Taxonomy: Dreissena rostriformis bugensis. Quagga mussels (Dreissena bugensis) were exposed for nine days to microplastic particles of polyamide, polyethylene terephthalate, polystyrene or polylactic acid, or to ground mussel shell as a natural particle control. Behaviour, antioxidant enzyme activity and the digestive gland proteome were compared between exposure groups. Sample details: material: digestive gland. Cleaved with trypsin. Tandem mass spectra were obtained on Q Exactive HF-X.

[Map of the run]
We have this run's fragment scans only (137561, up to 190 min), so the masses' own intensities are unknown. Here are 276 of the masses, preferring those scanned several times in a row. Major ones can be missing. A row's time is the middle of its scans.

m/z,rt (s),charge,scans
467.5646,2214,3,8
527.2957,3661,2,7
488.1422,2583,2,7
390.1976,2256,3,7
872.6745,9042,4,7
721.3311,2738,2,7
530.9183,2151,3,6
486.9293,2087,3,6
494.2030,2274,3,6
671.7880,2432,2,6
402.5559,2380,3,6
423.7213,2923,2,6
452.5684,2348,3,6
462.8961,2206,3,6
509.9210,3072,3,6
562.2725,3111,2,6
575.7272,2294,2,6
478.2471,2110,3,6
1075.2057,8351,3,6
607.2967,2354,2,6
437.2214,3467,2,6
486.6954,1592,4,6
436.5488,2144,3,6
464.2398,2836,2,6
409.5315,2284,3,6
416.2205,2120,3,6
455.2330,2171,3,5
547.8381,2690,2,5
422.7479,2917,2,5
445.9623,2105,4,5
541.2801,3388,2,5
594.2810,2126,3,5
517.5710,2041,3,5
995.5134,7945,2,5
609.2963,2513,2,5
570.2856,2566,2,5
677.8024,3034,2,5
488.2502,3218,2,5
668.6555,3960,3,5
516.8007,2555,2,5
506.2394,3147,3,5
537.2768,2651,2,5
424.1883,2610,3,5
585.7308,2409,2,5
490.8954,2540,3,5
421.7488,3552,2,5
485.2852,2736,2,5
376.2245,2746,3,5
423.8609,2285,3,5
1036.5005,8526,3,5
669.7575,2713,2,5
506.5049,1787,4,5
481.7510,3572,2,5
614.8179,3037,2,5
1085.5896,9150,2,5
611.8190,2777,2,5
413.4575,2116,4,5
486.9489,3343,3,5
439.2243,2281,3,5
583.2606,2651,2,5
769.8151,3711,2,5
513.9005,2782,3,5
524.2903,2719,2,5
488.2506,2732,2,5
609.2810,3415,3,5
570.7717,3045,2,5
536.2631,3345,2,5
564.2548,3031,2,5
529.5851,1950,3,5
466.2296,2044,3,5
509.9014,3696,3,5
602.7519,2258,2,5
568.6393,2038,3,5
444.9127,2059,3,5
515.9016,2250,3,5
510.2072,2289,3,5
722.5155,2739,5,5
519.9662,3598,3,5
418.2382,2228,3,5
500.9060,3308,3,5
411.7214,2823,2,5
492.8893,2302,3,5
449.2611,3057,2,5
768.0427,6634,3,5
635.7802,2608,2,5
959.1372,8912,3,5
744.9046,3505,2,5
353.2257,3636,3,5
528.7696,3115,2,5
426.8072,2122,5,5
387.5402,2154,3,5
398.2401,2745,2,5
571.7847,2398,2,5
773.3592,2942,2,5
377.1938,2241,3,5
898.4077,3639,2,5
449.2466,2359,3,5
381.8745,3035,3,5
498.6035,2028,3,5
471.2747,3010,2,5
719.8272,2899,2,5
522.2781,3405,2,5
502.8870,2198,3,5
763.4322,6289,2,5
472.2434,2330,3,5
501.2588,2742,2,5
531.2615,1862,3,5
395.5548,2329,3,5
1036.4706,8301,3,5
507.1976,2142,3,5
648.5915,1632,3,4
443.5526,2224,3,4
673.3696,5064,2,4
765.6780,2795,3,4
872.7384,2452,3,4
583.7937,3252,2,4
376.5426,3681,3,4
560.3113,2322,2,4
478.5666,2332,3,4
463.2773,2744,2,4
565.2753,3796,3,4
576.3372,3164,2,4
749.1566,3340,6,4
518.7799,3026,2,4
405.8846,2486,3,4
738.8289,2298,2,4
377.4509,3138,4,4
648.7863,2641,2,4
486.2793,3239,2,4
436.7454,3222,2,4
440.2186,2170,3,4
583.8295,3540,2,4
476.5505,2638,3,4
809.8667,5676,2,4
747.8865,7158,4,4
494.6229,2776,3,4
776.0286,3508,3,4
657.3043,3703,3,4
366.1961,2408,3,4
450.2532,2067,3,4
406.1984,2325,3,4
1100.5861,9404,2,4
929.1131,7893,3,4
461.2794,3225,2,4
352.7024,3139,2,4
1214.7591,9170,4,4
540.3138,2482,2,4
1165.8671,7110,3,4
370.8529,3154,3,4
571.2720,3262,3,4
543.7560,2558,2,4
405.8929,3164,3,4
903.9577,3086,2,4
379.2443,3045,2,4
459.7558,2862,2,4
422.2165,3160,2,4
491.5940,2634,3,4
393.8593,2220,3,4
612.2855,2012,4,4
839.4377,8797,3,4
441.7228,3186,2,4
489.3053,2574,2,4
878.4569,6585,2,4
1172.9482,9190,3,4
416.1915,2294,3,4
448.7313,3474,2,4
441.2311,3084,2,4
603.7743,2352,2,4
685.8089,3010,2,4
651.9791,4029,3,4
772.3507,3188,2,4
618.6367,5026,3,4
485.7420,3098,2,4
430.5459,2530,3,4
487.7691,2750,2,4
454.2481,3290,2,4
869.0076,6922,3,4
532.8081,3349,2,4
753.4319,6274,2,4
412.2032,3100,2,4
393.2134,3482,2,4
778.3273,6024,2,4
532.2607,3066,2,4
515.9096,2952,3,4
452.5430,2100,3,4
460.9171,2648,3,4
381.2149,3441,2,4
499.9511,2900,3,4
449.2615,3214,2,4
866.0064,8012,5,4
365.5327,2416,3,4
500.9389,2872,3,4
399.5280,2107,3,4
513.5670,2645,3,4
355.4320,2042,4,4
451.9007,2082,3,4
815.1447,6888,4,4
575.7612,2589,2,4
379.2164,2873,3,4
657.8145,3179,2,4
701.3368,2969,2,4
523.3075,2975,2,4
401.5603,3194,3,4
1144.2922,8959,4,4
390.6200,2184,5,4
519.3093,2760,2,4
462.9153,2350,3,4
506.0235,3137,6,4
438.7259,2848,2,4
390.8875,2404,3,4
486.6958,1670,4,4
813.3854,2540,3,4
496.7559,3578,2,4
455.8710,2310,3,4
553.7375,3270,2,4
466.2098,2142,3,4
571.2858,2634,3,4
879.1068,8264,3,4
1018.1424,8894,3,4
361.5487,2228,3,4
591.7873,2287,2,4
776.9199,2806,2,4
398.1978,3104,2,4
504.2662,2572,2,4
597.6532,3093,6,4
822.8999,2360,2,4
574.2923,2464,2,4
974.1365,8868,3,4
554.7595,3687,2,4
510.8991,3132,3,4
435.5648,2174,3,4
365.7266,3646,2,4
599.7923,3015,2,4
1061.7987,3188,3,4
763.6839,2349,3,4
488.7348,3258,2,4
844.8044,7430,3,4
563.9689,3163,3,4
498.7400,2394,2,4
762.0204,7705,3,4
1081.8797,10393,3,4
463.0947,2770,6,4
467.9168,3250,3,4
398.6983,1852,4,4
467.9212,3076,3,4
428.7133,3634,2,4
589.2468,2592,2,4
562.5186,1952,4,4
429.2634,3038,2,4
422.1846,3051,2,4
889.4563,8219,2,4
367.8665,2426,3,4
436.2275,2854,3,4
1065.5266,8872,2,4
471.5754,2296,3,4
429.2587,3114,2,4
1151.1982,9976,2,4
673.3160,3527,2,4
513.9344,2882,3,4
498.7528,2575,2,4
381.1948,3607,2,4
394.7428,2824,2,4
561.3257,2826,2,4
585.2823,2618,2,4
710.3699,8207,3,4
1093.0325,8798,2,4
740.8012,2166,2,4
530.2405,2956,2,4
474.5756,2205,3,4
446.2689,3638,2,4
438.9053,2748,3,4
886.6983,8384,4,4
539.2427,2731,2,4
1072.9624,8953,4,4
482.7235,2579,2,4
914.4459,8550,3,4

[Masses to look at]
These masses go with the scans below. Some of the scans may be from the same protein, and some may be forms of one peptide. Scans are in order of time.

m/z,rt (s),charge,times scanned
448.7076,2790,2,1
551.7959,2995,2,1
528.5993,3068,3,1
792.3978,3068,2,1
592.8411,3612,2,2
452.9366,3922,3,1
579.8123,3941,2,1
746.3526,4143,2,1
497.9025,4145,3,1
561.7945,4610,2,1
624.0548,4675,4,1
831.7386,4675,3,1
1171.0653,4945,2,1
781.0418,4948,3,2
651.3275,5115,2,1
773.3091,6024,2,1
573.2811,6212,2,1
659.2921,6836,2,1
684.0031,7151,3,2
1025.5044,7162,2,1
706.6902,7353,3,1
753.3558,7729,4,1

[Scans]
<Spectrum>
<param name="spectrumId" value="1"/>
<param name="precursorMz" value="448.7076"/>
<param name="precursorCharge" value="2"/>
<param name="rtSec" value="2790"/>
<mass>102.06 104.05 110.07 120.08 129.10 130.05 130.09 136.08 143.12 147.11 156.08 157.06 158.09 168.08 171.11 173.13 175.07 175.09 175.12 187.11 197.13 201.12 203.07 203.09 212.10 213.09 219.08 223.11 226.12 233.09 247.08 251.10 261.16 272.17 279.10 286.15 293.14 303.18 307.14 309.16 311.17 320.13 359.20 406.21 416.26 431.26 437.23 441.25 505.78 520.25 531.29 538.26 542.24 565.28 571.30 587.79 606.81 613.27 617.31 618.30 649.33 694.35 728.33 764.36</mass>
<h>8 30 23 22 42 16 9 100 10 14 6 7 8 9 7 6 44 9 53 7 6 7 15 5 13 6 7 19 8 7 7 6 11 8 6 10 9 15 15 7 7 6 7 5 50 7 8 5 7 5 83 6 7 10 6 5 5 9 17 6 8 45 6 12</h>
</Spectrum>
Possible peptides:
  DSYDLQR, probability 99%
Annotation: imm(Y) 136.08, y1-NH3 158.09, a2 175.07, y1 175.12, b2 203.07, int(SY-CO) 223.11, int(SY-H2O) 233.09, int(SY) 251.10, int(YD) 279.10, y2-NH3 286.15, y2 303.18, y3 416.26, y4 531.29, y5 694.35, y6-NH3 764.36

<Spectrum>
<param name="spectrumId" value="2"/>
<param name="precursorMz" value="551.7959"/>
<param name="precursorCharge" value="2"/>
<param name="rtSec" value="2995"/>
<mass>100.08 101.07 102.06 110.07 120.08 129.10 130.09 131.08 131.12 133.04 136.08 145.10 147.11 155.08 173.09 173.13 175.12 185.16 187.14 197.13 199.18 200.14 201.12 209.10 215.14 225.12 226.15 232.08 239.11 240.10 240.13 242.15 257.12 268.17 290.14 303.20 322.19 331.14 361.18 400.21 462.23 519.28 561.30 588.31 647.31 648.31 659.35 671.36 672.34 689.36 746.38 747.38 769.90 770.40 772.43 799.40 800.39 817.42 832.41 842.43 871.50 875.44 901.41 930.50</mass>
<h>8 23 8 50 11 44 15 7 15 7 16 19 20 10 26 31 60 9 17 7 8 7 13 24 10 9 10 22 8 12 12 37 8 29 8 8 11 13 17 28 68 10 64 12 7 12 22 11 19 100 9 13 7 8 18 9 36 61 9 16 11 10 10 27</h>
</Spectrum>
Possible peptides:
  ATLQQVTADR, probability 99%
Annotation: imm(Q) 101.07, a2 145.10, b2-H2O 155.08, b2 173.09, int(VT-CO) 173.13, y1 175.12, int(TL-CO) 187.14, int(TL-H2O) 197.13, int(VT) 201.12, int(TL) 215.14, int(LQ) 242.15, int(QQ) 257.12, b3-H2O 268.17, y2 290.14, y3 361.18, y7-H2O++ 400.21, y4 462.23, y5 561.30, y6 689.36, y7-H2O 799.40, y7-NH3 800.39, y7 817.42, y8 930.50

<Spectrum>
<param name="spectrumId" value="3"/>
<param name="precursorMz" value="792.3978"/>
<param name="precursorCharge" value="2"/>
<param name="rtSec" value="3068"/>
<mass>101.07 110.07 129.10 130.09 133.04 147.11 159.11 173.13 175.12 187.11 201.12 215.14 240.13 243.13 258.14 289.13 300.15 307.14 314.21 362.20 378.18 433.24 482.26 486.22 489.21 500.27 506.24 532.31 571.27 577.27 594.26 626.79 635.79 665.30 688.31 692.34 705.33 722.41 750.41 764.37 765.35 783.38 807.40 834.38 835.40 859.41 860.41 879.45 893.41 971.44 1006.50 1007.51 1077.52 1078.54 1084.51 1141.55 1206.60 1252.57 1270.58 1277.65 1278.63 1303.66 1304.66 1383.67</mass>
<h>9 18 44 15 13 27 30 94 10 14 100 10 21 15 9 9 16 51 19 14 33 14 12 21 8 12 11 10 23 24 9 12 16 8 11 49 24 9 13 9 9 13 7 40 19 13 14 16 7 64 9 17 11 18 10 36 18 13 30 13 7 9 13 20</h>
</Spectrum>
Possible peptides:
  TVIEGLHEQAQAC(cam)K, probability 99%
Annotation: imm(Q) 101.07, imm(H) 110.07, y1-H2O 129.10, y1-NH3 130.09, imm(C(cam)) 133.04, y1 147.11, a2 173.13, b2 201.12, int(IE-CO) 215.14, int(IE) 243.13, y2-H2O 289.13, int(IEG) 300.15, y2 307.14, b3 314.21, y3 378.18, b5-H2O 482.26, y8++ 486.22, y4-NH3 489.21, b5 500.27, y4 506.24, y10++ 571.27, y5 577.27, y11-H2O++ 626.79, y11++ 635.79, y6-NH3 688.31, y12++ 692.34, y6 705.33, a7 722.41, b7 750.41, parent-H2O++ 783.38, y7 834.38, b8 879.45, y8 971.44, b9 1007.51, b10 1078.54, y9 1084.51, y10 1141.55, b11 1206.60, y11-H2O 1252.57, y11 1270.58, b12 1277.65, y12 1383.67

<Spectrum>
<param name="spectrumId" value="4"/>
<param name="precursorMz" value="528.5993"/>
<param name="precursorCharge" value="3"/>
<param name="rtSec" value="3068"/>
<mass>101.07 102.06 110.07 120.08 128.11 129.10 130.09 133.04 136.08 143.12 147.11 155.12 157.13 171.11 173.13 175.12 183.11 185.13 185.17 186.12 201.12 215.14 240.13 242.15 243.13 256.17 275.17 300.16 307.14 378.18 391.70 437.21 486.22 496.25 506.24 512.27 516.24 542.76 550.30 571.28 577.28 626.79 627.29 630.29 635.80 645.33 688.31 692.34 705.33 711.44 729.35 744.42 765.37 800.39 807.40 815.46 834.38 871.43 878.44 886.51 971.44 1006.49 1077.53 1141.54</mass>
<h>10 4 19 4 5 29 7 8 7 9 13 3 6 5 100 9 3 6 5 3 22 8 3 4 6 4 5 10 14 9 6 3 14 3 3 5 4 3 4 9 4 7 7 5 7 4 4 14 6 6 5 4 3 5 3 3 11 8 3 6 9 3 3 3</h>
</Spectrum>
Same neutral mass as scan 3, at another charge and at about the same time. The peaks in common include that scan's y6, y7, y8, y8++, y10, y10++, y11++ and y12++.
Possible peptides:
  TVIEGLHEQAQAC(cam)K, probability 99%
Annotation: imm(Q) 101.07, imm(E) 102.06, imm(H) 110.07, y1-H2O 129.10, y1-NH3 130.09, imm(C(cam)) 133.04, int(GL-CO) 143.12, y1 147.11, int(GL) 171.11, a2 173.13, b2-H2O 183.11, b2 201.12, int(IE-CO) 215.14, int(IE) 243.13, int(IEG) 300.16, y2 307.14, y3 378.18, int(EGLH) 437.21, y8++ 486.22, y4 506.24, y9++ 542.76, y10++ 571.28, y5 577.28, y11-H2O++ 626.79, y11-NH3++ 627.29, y11++ 635.80, y6-NH3 688.31, y12++ 692.34, y6 705.33, y7 834.38, y8 971.44, y10 1141.54

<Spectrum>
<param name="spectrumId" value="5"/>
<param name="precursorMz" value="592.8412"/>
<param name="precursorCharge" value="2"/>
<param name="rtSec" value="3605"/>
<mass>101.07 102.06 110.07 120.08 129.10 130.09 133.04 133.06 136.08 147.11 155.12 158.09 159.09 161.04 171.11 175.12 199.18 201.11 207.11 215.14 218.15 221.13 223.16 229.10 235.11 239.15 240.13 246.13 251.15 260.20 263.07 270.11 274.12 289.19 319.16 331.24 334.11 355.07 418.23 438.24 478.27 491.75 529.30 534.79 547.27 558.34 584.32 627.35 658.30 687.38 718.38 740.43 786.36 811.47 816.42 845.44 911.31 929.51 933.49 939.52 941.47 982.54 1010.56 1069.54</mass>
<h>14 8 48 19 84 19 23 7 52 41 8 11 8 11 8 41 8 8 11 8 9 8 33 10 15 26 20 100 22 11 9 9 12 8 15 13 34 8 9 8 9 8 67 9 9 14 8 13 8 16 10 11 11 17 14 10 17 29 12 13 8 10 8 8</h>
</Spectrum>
Possible peptides:
  VRLEELAQAR, probability 99%
Annotation: imm(Q) 101.07, imm(E) 102.06, y1-NH3 158.09, y1 175.12, b2-NH3 239.15, y9-NH3++ 534.79, y5 558.34, parent-NH3++ 584.32, b5 627.35, y6 687.38, b6 740.43, b7 811.47, y7 816.42, y8 929.51, b8 939.52, b9 1010.56

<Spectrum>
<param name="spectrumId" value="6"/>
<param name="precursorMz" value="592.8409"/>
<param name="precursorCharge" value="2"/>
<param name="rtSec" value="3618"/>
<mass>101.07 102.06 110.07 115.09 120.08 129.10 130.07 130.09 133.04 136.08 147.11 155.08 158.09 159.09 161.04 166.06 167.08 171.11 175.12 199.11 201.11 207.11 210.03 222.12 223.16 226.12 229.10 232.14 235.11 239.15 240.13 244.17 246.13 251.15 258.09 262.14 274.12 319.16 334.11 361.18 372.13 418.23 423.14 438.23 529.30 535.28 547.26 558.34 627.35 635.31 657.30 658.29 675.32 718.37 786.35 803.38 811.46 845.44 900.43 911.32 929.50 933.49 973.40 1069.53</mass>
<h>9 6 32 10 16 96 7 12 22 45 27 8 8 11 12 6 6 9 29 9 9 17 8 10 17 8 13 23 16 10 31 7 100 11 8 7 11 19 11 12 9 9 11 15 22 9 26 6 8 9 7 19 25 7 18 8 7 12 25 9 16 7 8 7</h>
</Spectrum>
Same precursor as scan 5 and at about the same time. Shared peaks include that scan's b5, b7, y1, y5 and y8.
Possible peptides:
  VRLEELAQAR, probability 90%
Annotation: imm(Q) 101.07, imm(E) 102.06, y1-NH3 158.09, y1 175.12, b2-NH3 239.15, y5 558.34, b5 627.35, b7 811.46, y8 929.50
Probable second peptide in the scan: C(cam)IAYAESHDQALVGDK, 3+, precursor 592.95. Ions: y1 147.11, y2 262.14, b2 274.12, y3 319.16, y4 418.23, y8 845.44, y10 1069.53

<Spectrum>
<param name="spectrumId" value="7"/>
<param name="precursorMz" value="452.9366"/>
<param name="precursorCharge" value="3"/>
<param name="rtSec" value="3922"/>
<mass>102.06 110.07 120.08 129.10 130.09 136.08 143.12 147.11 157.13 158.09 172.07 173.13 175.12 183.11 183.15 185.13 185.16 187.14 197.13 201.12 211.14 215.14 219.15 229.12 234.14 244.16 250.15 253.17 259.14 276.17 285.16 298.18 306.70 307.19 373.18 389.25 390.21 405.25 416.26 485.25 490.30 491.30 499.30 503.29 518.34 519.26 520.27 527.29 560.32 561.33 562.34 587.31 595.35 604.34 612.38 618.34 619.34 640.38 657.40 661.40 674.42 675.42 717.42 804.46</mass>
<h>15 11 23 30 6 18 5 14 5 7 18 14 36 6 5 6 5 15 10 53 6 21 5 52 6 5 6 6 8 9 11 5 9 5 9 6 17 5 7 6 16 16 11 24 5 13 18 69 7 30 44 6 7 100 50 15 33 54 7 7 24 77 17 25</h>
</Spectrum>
Possible peptides:
  IREQIITLNTR, probability 99%
Annotation: imm(E) 102.06, y1-NH3 158.09, y1 175.12, b2-NH3 253.17, y2-NH3 259.14, y2 276.17, y3-NH3 373.18, y3 390.21, a4 499.30, y4 503.29, b4 527.29, y5-NH3 587.31, y5 604.34, a5 612.38, b5 640.38, y6 717.42

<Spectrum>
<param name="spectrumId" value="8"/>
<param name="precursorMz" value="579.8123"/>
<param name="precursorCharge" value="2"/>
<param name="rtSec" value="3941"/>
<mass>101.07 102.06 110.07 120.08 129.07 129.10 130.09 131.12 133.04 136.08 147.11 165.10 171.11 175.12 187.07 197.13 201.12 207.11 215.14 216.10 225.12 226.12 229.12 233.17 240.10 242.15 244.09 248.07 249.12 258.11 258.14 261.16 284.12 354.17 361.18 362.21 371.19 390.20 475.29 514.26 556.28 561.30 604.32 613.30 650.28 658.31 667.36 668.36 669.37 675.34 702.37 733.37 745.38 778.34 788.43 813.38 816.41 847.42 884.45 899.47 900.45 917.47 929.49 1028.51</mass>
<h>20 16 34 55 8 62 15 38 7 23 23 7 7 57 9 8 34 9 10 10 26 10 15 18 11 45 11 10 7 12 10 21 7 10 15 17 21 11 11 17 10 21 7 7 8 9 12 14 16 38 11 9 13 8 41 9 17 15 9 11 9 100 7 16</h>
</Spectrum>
Possible peptides:
  LQELNSIADR, probability 90%
Annotation: imm(Q) 101.07, imm(E) 102.06, y1 175.12, b2-NH3 225.12, b2 242.15, b3-NH3 354.17, y3 361.18, b3 371.19, y9-H2O++ 514.26, y5 561.30, y6-NH3 658.31, y6 675.34, y7 788.43, y8-NH3 900.45, y8 917.47, y9-NH3 1028.51

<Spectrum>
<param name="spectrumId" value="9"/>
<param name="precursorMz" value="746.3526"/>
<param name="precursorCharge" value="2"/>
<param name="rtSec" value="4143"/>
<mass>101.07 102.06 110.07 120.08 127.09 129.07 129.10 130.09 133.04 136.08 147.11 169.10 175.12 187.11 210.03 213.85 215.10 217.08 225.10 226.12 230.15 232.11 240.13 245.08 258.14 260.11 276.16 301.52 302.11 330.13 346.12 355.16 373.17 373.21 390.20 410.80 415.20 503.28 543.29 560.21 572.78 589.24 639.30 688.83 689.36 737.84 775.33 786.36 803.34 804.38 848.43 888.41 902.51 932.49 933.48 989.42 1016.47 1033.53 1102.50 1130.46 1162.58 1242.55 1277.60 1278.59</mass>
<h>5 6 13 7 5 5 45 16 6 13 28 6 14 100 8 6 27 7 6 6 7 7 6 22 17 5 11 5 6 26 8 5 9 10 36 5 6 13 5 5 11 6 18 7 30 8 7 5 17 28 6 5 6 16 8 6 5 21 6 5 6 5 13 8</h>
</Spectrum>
Possible peptides:
  DVDETKDWINEK, probability 99%
Annotation: imm(E) 102.06, y1-H2O 129.10, y1-NH3 130.09, y1 147.11, a2 187.11, b2 215.10, int(DE-CO) 217.08, int(TK) 230.15, int(DE) 245.08, y2-H2O 258.14, y2 276.16, int(DW) 302.11, b3 330.13, int(DET) 346.12, y3-NH3 373.17, y3 390.20, int(DWI) 415.20, y4 503.28, int(KDWI) 543.29, b5 560.21, y9-H2O++ 572.78, y10++ 639.30, y11++ 688.83, y5 689.36, parent-NH3++ 737.84, y6-H2O 786.36, b7 803.34, y6 804.38, y7 932.49, b8 989.42, y8 1033.53, b9 1102.50, y9 1162.58, y10 1277.60

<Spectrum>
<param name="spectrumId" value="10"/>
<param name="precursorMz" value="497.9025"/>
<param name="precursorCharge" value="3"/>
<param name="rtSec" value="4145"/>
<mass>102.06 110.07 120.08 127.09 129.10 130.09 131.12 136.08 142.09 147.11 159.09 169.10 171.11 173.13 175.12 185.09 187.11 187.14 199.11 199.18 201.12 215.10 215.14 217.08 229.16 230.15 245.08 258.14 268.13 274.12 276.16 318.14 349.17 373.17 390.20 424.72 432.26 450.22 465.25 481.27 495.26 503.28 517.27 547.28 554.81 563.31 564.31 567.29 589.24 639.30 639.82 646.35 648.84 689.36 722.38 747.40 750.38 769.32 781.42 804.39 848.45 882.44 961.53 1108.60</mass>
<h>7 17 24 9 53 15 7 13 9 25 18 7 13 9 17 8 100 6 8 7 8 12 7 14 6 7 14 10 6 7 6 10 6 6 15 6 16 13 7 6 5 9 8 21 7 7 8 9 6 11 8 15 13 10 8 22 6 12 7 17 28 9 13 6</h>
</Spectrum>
Same neutral mass as scan 9, in a different charge state and at about the same time. Recurring here: that scan's b2, y1, y2, y3, y4, y5, y6 and y10++.
Possible peptides:
  DVDETKDWINEK, probability 99%
Annotation: imm(E) 102.06, y1-H2O 129.10, y1-NH3 130.09, y1 147.11, imm(W) 159.09, a2 187.11, b2 215.10, y2-H2O 258.14, y2 276.16, y3-NH3 373.17, y3 390.20, y4 503.28, y8++ 517.27, y10++ 639.30, y5 689.36, y6 804.39

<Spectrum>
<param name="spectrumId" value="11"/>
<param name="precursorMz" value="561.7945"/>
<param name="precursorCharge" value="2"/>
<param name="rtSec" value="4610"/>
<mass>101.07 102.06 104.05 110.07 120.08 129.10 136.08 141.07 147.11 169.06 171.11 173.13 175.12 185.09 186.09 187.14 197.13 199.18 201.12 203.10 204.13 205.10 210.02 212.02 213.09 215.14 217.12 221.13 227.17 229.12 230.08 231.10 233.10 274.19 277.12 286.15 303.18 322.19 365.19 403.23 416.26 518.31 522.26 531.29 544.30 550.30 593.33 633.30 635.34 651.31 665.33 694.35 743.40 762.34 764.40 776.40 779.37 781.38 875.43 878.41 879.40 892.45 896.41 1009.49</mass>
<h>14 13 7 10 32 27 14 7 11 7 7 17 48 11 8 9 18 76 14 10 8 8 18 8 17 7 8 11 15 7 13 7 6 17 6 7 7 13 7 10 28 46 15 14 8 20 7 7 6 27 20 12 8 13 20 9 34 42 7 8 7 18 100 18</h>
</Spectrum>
Compared with scan 1, the neutral mass is about 226.17 Da heavier. Recurring here: scan 1's y1, y2, y3, y4 and y5.
Possible peptides:
  LLDSYDLQR, probability 99%
Annotation: imm(Q) 101.07, imm(Y) 136.08, y1 175.12, a2 199.18, b2 227.17, y2-NH3 286.15, y2 303.18, y3 416.26, y4 531.29, y5 694.35, y6 781.38, y7 896.41, y8 1009.49

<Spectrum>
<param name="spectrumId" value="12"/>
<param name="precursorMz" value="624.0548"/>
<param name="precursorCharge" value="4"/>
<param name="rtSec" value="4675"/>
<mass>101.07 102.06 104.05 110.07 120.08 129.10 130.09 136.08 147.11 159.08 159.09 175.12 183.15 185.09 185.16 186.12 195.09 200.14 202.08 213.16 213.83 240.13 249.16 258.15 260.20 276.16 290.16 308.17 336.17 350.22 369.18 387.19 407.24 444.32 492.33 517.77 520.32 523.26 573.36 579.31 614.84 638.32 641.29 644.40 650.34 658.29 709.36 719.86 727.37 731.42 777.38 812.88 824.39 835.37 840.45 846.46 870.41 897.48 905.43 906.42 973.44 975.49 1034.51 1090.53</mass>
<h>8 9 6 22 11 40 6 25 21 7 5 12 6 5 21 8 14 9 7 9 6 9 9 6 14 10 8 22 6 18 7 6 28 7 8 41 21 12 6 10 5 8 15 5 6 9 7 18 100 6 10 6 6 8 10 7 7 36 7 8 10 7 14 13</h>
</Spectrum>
Possible peptides:
  EKEPIASNADYGKDEDSAEALLK, probability 99%
Annotation: a1 102.06, y1-H2O 129.10, y1-NH3 130.09, imm(Y) 136.08, y1 147.11, b3-H2O++ 185.09, b2-H2O 240.13, b2 258.15, y2 260.20, b5-H2O++ 290.16, b3-H2O 369.18, b3 387.19, y4 444.32, y5 573.36, b5-H2O 579.31, y12++ 638.32, y6 644.40, b6-H2O 650.34, y13++ 719.86, y7 731.42, y14++ 777.38, y15++ 812.88, b15++ 824.39, y8 846.46, y9 975.49, y10 1090.53

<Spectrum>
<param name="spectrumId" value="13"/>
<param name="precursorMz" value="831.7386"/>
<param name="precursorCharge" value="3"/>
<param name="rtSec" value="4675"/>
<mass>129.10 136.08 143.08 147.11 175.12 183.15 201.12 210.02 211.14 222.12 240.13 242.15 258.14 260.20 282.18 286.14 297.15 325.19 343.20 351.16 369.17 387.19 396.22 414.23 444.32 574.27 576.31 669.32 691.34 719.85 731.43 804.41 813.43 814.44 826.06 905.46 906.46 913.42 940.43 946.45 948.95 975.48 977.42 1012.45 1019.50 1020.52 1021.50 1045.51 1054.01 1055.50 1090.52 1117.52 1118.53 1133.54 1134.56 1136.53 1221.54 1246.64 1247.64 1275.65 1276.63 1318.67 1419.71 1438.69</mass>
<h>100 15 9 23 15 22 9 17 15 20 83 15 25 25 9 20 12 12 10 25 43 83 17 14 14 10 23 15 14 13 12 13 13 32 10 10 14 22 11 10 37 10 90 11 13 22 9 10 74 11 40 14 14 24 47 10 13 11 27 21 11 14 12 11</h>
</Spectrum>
The same neutral mass as scan 12, in a different charge state and at about the same time. The peaks in common include scan 12's b2, b3, y1, y2, y4, y7, y10 and y13++.
Possible peptides:
  EKEPIASNADYGKDEDSAEALLK, probability 99%
Annotation: y1-H2O 129.10, imm(Y) 136.08, y1 147.11, int(PI-CO) 183.15, int(PI) 211.14, b2-H2O 240.13, b2 258.14, y2 260.20, int(PIA) 282.18, b3-H2O 369.17, b3 387.19, y4 444.32, y13++ 719.85, y7 731.43, parent-NH3+++ 826.06, y17++ 913.42, y18-NH3++ 940.43, y18++ 948.95, y20-NH3++ 1045.51, y20++ 1054.01, b10 1055.50, y10 1090.52, y21++ 1118.53, y12 1275.65, y13 1438.69

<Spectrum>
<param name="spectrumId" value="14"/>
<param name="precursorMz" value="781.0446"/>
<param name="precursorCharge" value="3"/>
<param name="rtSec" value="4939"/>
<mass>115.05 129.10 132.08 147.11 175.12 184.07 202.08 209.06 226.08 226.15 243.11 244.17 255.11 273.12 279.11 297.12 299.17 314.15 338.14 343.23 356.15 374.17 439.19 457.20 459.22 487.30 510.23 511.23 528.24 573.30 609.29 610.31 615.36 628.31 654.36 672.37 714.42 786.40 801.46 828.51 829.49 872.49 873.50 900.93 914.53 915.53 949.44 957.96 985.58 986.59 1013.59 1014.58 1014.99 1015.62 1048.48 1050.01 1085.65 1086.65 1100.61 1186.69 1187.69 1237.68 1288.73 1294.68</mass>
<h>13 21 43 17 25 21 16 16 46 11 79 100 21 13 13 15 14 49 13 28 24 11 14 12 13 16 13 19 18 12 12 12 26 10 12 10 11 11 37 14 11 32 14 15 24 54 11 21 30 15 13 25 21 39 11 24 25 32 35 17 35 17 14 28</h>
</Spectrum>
Possible peptides:
  NQALNNDNYGHDLASVQALQR, probability 99%
Annotation: y1 175.12, b2-NH3 226.08, b2 243.11, b3-NH3 297.12, int(ALN) 299.17, b3 314.15, int(LNND) 457.20, y4 487.30, y5 615.36, y6 714.42, y14++ 786.40, y7 801.46, y8 872.49, y16++ 900.93, y17-NH3++ 949.44, y17++ 957.96, y9 985.58, y19++ 1050.01, y10 1100.61, y11 1237.68, y12 1294.68

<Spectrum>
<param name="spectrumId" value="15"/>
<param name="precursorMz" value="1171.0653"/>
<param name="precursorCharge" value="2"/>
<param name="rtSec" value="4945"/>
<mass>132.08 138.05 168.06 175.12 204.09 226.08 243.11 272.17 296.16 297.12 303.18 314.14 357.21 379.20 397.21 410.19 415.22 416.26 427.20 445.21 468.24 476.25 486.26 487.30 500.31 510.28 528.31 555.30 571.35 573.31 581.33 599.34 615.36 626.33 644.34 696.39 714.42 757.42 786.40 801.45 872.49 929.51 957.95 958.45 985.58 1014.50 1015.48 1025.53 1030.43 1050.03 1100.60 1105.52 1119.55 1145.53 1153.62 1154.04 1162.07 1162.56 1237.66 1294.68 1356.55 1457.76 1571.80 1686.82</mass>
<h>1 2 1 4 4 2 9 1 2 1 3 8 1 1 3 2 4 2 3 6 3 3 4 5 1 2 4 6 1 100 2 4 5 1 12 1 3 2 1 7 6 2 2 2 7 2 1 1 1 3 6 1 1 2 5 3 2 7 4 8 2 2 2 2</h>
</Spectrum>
Same neutral mass as scan 14, in a different charge state and at about the same time. Shared peaks include that scan's y7, y8, y9, y10, y11, y12, y14++ and y17++.
Possible peptides:
  NQALNNDNYGHDLASVQALQR, probability 99%
Annotation: y1 175.12, b2-NH3 226.08, b2 243.11, b3-NH3 297.12, y2 303.18, b3 314.14, y3 416.26, y4 487.30, y5 615.36, y6 714.42, y14++ 786.40, y7 801.45, y8 872.49, y17++ 957.95, y17++ iso1 958.45, y9 985.58, y18++ 1014.50, b9-NH3 1030.43, y10 1100.60, parent-H2O++ 1162.07, parent-NH3++ 1162.56, y11 1237.66, y12 1294.68, b12 1356.55, y13 1457.76, y14 1571.80, y15 1686.82

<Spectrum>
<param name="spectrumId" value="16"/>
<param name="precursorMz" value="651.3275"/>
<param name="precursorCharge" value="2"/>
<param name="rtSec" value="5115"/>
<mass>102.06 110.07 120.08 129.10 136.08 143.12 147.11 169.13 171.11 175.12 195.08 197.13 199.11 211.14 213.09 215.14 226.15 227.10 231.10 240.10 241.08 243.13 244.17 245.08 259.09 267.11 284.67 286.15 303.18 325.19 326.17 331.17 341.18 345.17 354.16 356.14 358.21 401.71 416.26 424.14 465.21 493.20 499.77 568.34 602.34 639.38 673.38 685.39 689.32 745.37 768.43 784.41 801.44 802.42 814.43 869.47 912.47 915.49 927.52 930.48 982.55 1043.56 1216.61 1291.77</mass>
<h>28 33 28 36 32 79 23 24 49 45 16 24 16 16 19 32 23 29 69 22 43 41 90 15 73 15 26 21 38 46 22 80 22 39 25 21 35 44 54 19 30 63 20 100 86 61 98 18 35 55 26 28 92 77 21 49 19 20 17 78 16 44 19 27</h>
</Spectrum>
Possible peptides:
  EELEQAWIQR, probability 99%
Annotation: a1 102.06, y1 175.12, a2 231.10, b2-H2O 241.08, b2 259.09, y2-NH3 286.15, y2 303.18, b3-H2O 354.16, y3 416.26, y4 602.34, y5 673.38, y6-NH3 784.41, y6 801.44, y7-H2O 912.47, y7 930.48, y8 1043.56
Probable second peptide in the scan: VAPEEHPVLLTEAPLNPK, 3+, precursor 652.03. Ions: y1 147.11, b2 171.11, y2 244.17, y3 358.21, y5 568.34, y6 639.38, y8 869.47, y9 982.55, y12 1291.77

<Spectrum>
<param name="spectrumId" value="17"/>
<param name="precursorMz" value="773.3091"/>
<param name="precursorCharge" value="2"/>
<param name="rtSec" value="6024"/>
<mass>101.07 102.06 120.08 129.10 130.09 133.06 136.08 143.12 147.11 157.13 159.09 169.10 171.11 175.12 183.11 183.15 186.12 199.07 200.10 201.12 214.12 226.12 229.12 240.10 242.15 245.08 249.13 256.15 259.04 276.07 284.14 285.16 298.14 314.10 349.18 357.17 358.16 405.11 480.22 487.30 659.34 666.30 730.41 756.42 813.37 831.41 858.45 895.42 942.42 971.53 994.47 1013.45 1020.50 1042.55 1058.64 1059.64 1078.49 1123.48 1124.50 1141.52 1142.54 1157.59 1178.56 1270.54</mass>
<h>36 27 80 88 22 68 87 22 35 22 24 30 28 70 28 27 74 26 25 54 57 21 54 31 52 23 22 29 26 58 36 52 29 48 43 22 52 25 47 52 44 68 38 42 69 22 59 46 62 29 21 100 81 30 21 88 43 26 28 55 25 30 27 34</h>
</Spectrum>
Possible peptides:
  DC(cam)EQAEFWMSSR, probability 99%
Annotation: imm(Q) 101.07, imm(E) 102.06, imm(F) 120.08, imm(W) 159.09, y1 175.12, b2 276.07, y3 349.18, b3 405.11, y4 480.22, y5 666.30, y6 813.37, y7 942.42, y8 1013.45, y9-NH3 1124.50, y9 1141.52, y10 1270.54

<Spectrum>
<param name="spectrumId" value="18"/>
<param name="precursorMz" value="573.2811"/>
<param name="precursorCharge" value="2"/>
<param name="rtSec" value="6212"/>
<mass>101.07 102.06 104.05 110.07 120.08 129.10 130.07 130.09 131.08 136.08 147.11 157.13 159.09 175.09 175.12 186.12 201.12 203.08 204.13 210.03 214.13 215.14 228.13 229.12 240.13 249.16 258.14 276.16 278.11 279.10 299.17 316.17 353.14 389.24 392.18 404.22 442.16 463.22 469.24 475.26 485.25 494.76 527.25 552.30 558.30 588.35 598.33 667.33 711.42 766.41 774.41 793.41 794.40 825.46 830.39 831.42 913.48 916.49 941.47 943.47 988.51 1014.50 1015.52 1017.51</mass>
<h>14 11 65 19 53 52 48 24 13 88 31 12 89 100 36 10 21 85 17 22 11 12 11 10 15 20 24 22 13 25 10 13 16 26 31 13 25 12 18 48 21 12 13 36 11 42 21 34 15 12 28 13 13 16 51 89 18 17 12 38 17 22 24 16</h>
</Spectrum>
Possible peptides:
  MALYDYLEK, probability 99%
Annotation: imm(E) 102.06, imm(M) 104.05, y1-H2O 129.10, y1-NH3 130.09, imm(Y) 136.08, y1 147.11, a2 175.09, b2 203.08, y2-H2O 258.14, y2 276.16, b3 316.17, y3 389.24, int(LYD) 392.18, int(YDY) 442.16, int(ALYD) 463.22, y4 552.30, y5 667.33, y6 830.39, y7 943.47, y8 1014.50

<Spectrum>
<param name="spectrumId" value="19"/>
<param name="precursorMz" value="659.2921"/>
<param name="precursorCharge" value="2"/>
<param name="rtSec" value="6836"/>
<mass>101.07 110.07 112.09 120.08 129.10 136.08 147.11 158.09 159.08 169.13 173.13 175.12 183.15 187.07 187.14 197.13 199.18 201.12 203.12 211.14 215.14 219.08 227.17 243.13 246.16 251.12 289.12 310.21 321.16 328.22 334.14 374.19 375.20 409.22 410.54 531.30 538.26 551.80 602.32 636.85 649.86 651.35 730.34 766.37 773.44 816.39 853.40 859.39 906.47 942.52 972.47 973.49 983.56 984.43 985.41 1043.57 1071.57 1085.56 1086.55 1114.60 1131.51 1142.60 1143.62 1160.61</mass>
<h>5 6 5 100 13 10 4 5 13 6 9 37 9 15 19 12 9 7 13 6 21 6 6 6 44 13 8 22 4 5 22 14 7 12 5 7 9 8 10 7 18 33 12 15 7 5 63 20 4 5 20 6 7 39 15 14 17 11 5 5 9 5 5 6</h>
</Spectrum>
Possible peptides:
  DAFMSDLEAYR, probability 99%
Annotation: imm(R-NH3) 112.09, imm(F) 120.08, imm(Y) 136.08, y1-NH3 158.09, a2 159.08, y1 175.12, b2 187.07, int(LE-CO) 215.14, int(MS) 219.08, int(LE) 243.13, y2-NH3 321.16, b3 334.14, y3 409.22, y4 538.26, y5 651.35, y6 766.37, y7 853.40, y8 984.43, y9 1131.51

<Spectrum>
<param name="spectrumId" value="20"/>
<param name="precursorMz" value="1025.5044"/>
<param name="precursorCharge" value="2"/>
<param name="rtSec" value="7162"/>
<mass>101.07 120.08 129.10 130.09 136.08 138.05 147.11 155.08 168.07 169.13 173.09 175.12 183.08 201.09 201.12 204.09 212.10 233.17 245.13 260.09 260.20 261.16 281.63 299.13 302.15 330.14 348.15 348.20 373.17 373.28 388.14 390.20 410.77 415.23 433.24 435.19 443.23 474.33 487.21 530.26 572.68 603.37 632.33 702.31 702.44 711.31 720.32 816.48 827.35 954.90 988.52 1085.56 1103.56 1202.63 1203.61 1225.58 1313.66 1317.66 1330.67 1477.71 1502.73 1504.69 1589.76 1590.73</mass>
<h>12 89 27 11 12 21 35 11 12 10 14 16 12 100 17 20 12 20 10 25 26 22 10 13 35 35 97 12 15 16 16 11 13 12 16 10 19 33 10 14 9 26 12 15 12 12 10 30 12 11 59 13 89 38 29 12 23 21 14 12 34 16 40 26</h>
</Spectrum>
Possible peptides:
  EAFLSGDQVDGDNVETLIK, probability 99%
Annotation: imm(Q) 101.07, imm(F) 120.08, y1-H2O 129.10, y1-NH3 130.09, y1 147.11, a2 173.09, b2-H2O 183.08, b2 201.09, int(LS) 201.12, int(FL-CO) 233.17, int(SGD) 260.09, y2 260.20, int(FL) 261.16, b3-H2O 330.14, b3 348.15, int(LSGD) 373.17, y3 373.28, int(SGDQ) 388.14, b4-H2O 443.23, y4 474.33, b5-H2O 530.26, y5 603.37, b7-H2O 702.31, y6 702.44, b7 720.32, y7 816.48, y9 988.52, y10-H2O 1085.56, y10 1103.56, y11 1202.63, y12-NH3 1313.66, y12 1330.67, y14 1502.73, y15 1589.76

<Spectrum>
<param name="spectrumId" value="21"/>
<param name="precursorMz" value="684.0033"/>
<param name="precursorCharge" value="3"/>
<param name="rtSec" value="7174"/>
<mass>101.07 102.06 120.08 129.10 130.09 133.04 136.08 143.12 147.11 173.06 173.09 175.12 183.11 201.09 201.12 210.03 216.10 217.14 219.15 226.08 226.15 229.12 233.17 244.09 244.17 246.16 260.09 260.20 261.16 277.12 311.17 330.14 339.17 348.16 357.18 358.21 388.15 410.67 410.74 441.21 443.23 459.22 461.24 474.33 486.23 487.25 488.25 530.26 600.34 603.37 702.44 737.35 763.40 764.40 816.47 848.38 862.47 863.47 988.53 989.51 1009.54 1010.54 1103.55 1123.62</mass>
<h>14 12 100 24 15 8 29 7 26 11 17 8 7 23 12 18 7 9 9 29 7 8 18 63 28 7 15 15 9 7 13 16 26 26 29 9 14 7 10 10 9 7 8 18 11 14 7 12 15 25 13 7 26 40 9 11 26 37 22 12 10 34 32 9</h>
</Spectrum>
The same neutral mass as scan 20, at another charge and at about the same time. Recurring here: that scan's b3, y1, y2, y4, y5, y6, y9 and y10.
Possible peptides:
  EAFLSGDQVDGDNVETLIK, probability 99%
Annotation: imm(Q) 101.07, a1 102.06, imm(F) 120.08, y1-H2O 129.10, y1-NH3 130.09, y1 147.11, a2 173.09, b2 201.09, int(SGD) 260.09, y2 260.20, b3-H2O 330.14, b3 348.16, int(SGDQ) 388.15, b4-H2O 443.23, b4 461.24, y4 474.33, b5-H2O 530.26, y5 603.37, y6 702.44, b8 848.38, y9 988.53, y10 1103.55

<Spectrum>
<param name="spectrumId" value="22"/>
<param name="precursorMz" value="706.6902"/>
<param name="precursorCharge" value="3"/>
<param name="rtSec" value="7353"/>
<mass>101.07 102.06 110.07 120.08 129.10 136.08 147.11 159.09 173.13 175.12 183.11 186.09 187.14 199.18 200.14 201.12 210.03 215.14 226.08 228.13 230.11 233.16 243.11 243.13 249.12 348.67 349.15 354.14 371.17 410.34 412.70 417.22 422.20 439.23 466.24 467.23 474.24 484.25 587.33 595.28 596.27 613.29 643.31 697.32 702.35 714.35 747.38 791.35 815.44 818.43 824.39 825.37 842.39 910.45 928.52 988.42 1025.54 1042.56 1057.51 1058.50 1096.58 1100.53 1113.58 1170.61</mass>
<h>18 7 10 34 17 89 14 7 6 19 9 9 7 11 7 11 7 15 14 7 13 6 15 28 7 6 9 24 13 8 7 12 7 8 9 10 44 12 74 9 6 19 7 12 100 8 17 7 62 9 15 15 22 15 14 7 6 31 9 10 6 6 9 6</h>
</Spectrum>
Possible peptides:
  QNQIETQYANLLDLGNQR, probability 99%
Annotation: a1 101.07, imm(E) 102.06, imm(Y) 136.08, y1 175.12, int(AN) 186.09, int(NL-CO) 200.14, int(IE-CO) 215.14, b2-NH3 226.08, int(NL) 228.13, int(TQ) 230.11, b2 243.11, int(IE) 243.13, b3-NH3 354.14, b3 371.17, y3 417.22, b4-H2O 466.24, b4-NH3 467.23, y4 474.24, b4 484.25, y5 587.33, b5-H2O 595.28, b5-NH3 596.27, b5 613.29, b6-NH3 697.32, y6 702.35, b6 714.35, y7 815.44, b7-H2O 824.39, b7-NH3 825.37, b7 842.39, y8 928.52, b8-NH3 988.42, y9-NH3 1025.54, y9 1042.56, b9-H2O 1058.50, y10-NH3 1096.58, y10 1113.58

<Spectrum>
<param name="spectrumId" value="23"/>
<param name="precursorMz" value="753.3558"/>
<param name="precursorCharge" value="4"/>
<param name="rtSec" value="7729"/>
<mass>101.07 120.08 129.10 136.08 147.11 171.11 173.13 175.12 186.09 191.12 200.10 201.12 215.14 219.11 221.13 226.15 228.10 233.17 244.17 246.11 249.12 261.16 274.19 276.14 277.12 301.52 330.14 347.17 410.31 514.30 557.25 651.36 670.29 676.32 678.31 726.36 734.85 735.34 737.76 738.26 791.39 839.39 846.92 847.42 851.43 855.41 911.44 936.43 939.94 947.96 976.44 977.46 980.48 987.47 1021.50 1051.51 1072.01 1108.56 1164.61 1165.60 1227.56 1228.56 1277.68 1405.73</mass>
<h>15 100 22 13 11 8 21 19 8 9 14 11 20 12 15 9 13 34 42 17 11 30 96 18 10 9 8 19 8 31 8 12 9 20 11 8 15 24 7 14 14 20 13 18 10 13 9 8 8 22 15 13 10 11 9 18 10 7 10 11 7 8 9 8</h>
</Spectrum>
Possible peptides:
  SGTFQAFETFGQQLLQNHHYASEDVR, probability 99%
Annotation: imm(Q) 101.07, imm(F) 120.08, imm(Y) 136.08, y1 175.12, int(GQ) 186.09, int(AF-CO) 191.12, int(QA) 200.10, int(AF) 219.11, int(TF-CO) 221.13, b3-H2O 228.10, b3 246.11, int(TF) 249.12, y2 274.19, int(FQ) 276.14, int(FE) 277.12, int(FQA) 347.17, y9++ 557.25, y6 676.32, y11++ 678.31, y12++ 734.85, y13++ 791.39, y7 839.39, y14++ 855.41, y16++ 947.96, y8 976.44, y17++ 1021.50, y18++ 1072.01, y10 1227.56, y10 iso1 1228.56
Probable second peptide in the scan: IFVSSGAITVNNDSTVQLLAEEAHPLER, 4+, precursor 753.39. Ions: b2 261.16, y4 514.30, y5 651.36, y7 851.43, y8 980.48, y9 1051.51, y11 1277.68, y12 1405.73

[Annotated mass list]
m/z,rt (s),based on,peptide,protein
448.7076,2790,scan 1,DSYDLQR,SH3 domain-containing protein (A0A9D3XYY4)
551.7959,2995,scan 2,ATLQQVTADR,SH3 domain-containing protein (A0A9D3XYY4)
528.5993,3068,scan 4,TVIEGLHEQAQAC(cam)K,SH3 domain-containing protein (A0A9D3XYY4)
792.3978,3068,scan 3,TVIEGLHEQAQAC(cam)K,SH3 domain-containing protein (A0A9D3XYY4)
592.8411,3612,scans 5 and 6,VRLEELAQAR,SH3 domain-containing protein (A0A9D3XYY4)
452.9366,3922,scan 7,IREQIITLNTR,SH3 domain-containing protein (A0A9D3XYY4)
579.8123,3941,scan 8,LQELNSIADR,SH3 domain-containing protein (A0A9D3XYY4)
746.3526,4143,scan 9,DVDETKDWINEK,SH3 domain-containing protein (A0A9D3XYY4)
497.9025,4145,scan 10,DVDETKDWINEK,SH3 domain-containing protein (A0A9D3XYY4)
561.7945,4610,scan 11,LLDSYDLQR,SH3 domain-containing protein (A0A9D3XYY4)
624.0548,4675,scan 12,EKEPIASNADYGKDEDSAEALLK,SH3 domain-containing protein (A0A9D3XYY4)
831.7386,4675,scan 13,EKEPIASNADYGKDEDSAEALLK,SH3 domain-containing protein (A0A9D3XYY4)
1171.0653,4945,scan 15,NQALNNDNYGHDLASVQALQR,SH3 domain-containing protein (A0A9D3XYY4)
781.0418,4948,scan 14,NQALNNDNYGHDLASVQALQR,SH3 domain-containing protein (A0A9D3XYY4)
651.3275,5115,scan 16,EELEQAWIQR,SH3 domain-containing protein (A0A9D3XYY4)
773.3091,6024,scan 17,DC(cam)EQAEFWMSSR,SH3 domain-containing protein (A0A9D3XYY4)
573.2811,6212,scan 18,MALYDYLEK,SH3 domain-containing protein (A0A9D3XYY4)
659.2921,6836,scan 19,DAFMSDLEAYR,SH3 domain-containing protein (A0A9D3XYY4)
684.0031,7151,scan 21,EAFLSGDQVDGDNVETLIK,SH3 domain-containing protein (A0A9D3XYY4)
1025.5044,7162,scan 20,EAFLSGDQVDGDNVETLIK,SH3 domain-containing protein (A0A9D3XYY4)
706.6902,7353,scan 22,QNQIETQYANLLDLGNQR,SH3 domain-containing protein (A0A9D3XYY4)
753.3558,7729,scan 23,SGTFQAFETFGQQLLQNHHYASEDVR,SH3 domain-containing protein (A0A9D3XYY4)

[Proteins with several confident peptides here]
- Scans 1, 2, 3, 4, 5, 6, 7, 8, 9, 10, 11, 12, 13, 14, 15, 16, 17, 18, 19, 20, 21, 22 and 23: 17 peptides of SH3 domain-containing protein (DPMN_194384, A0A9D3XYY4, Dreissena polymorpha). These scans cover residues 519-541, 544-568, 584-592, 656-673, 737-746, 759-769, 771-780, 796-828, 988-996, 1045-1090 and 1106-1136 of its 1925 residues.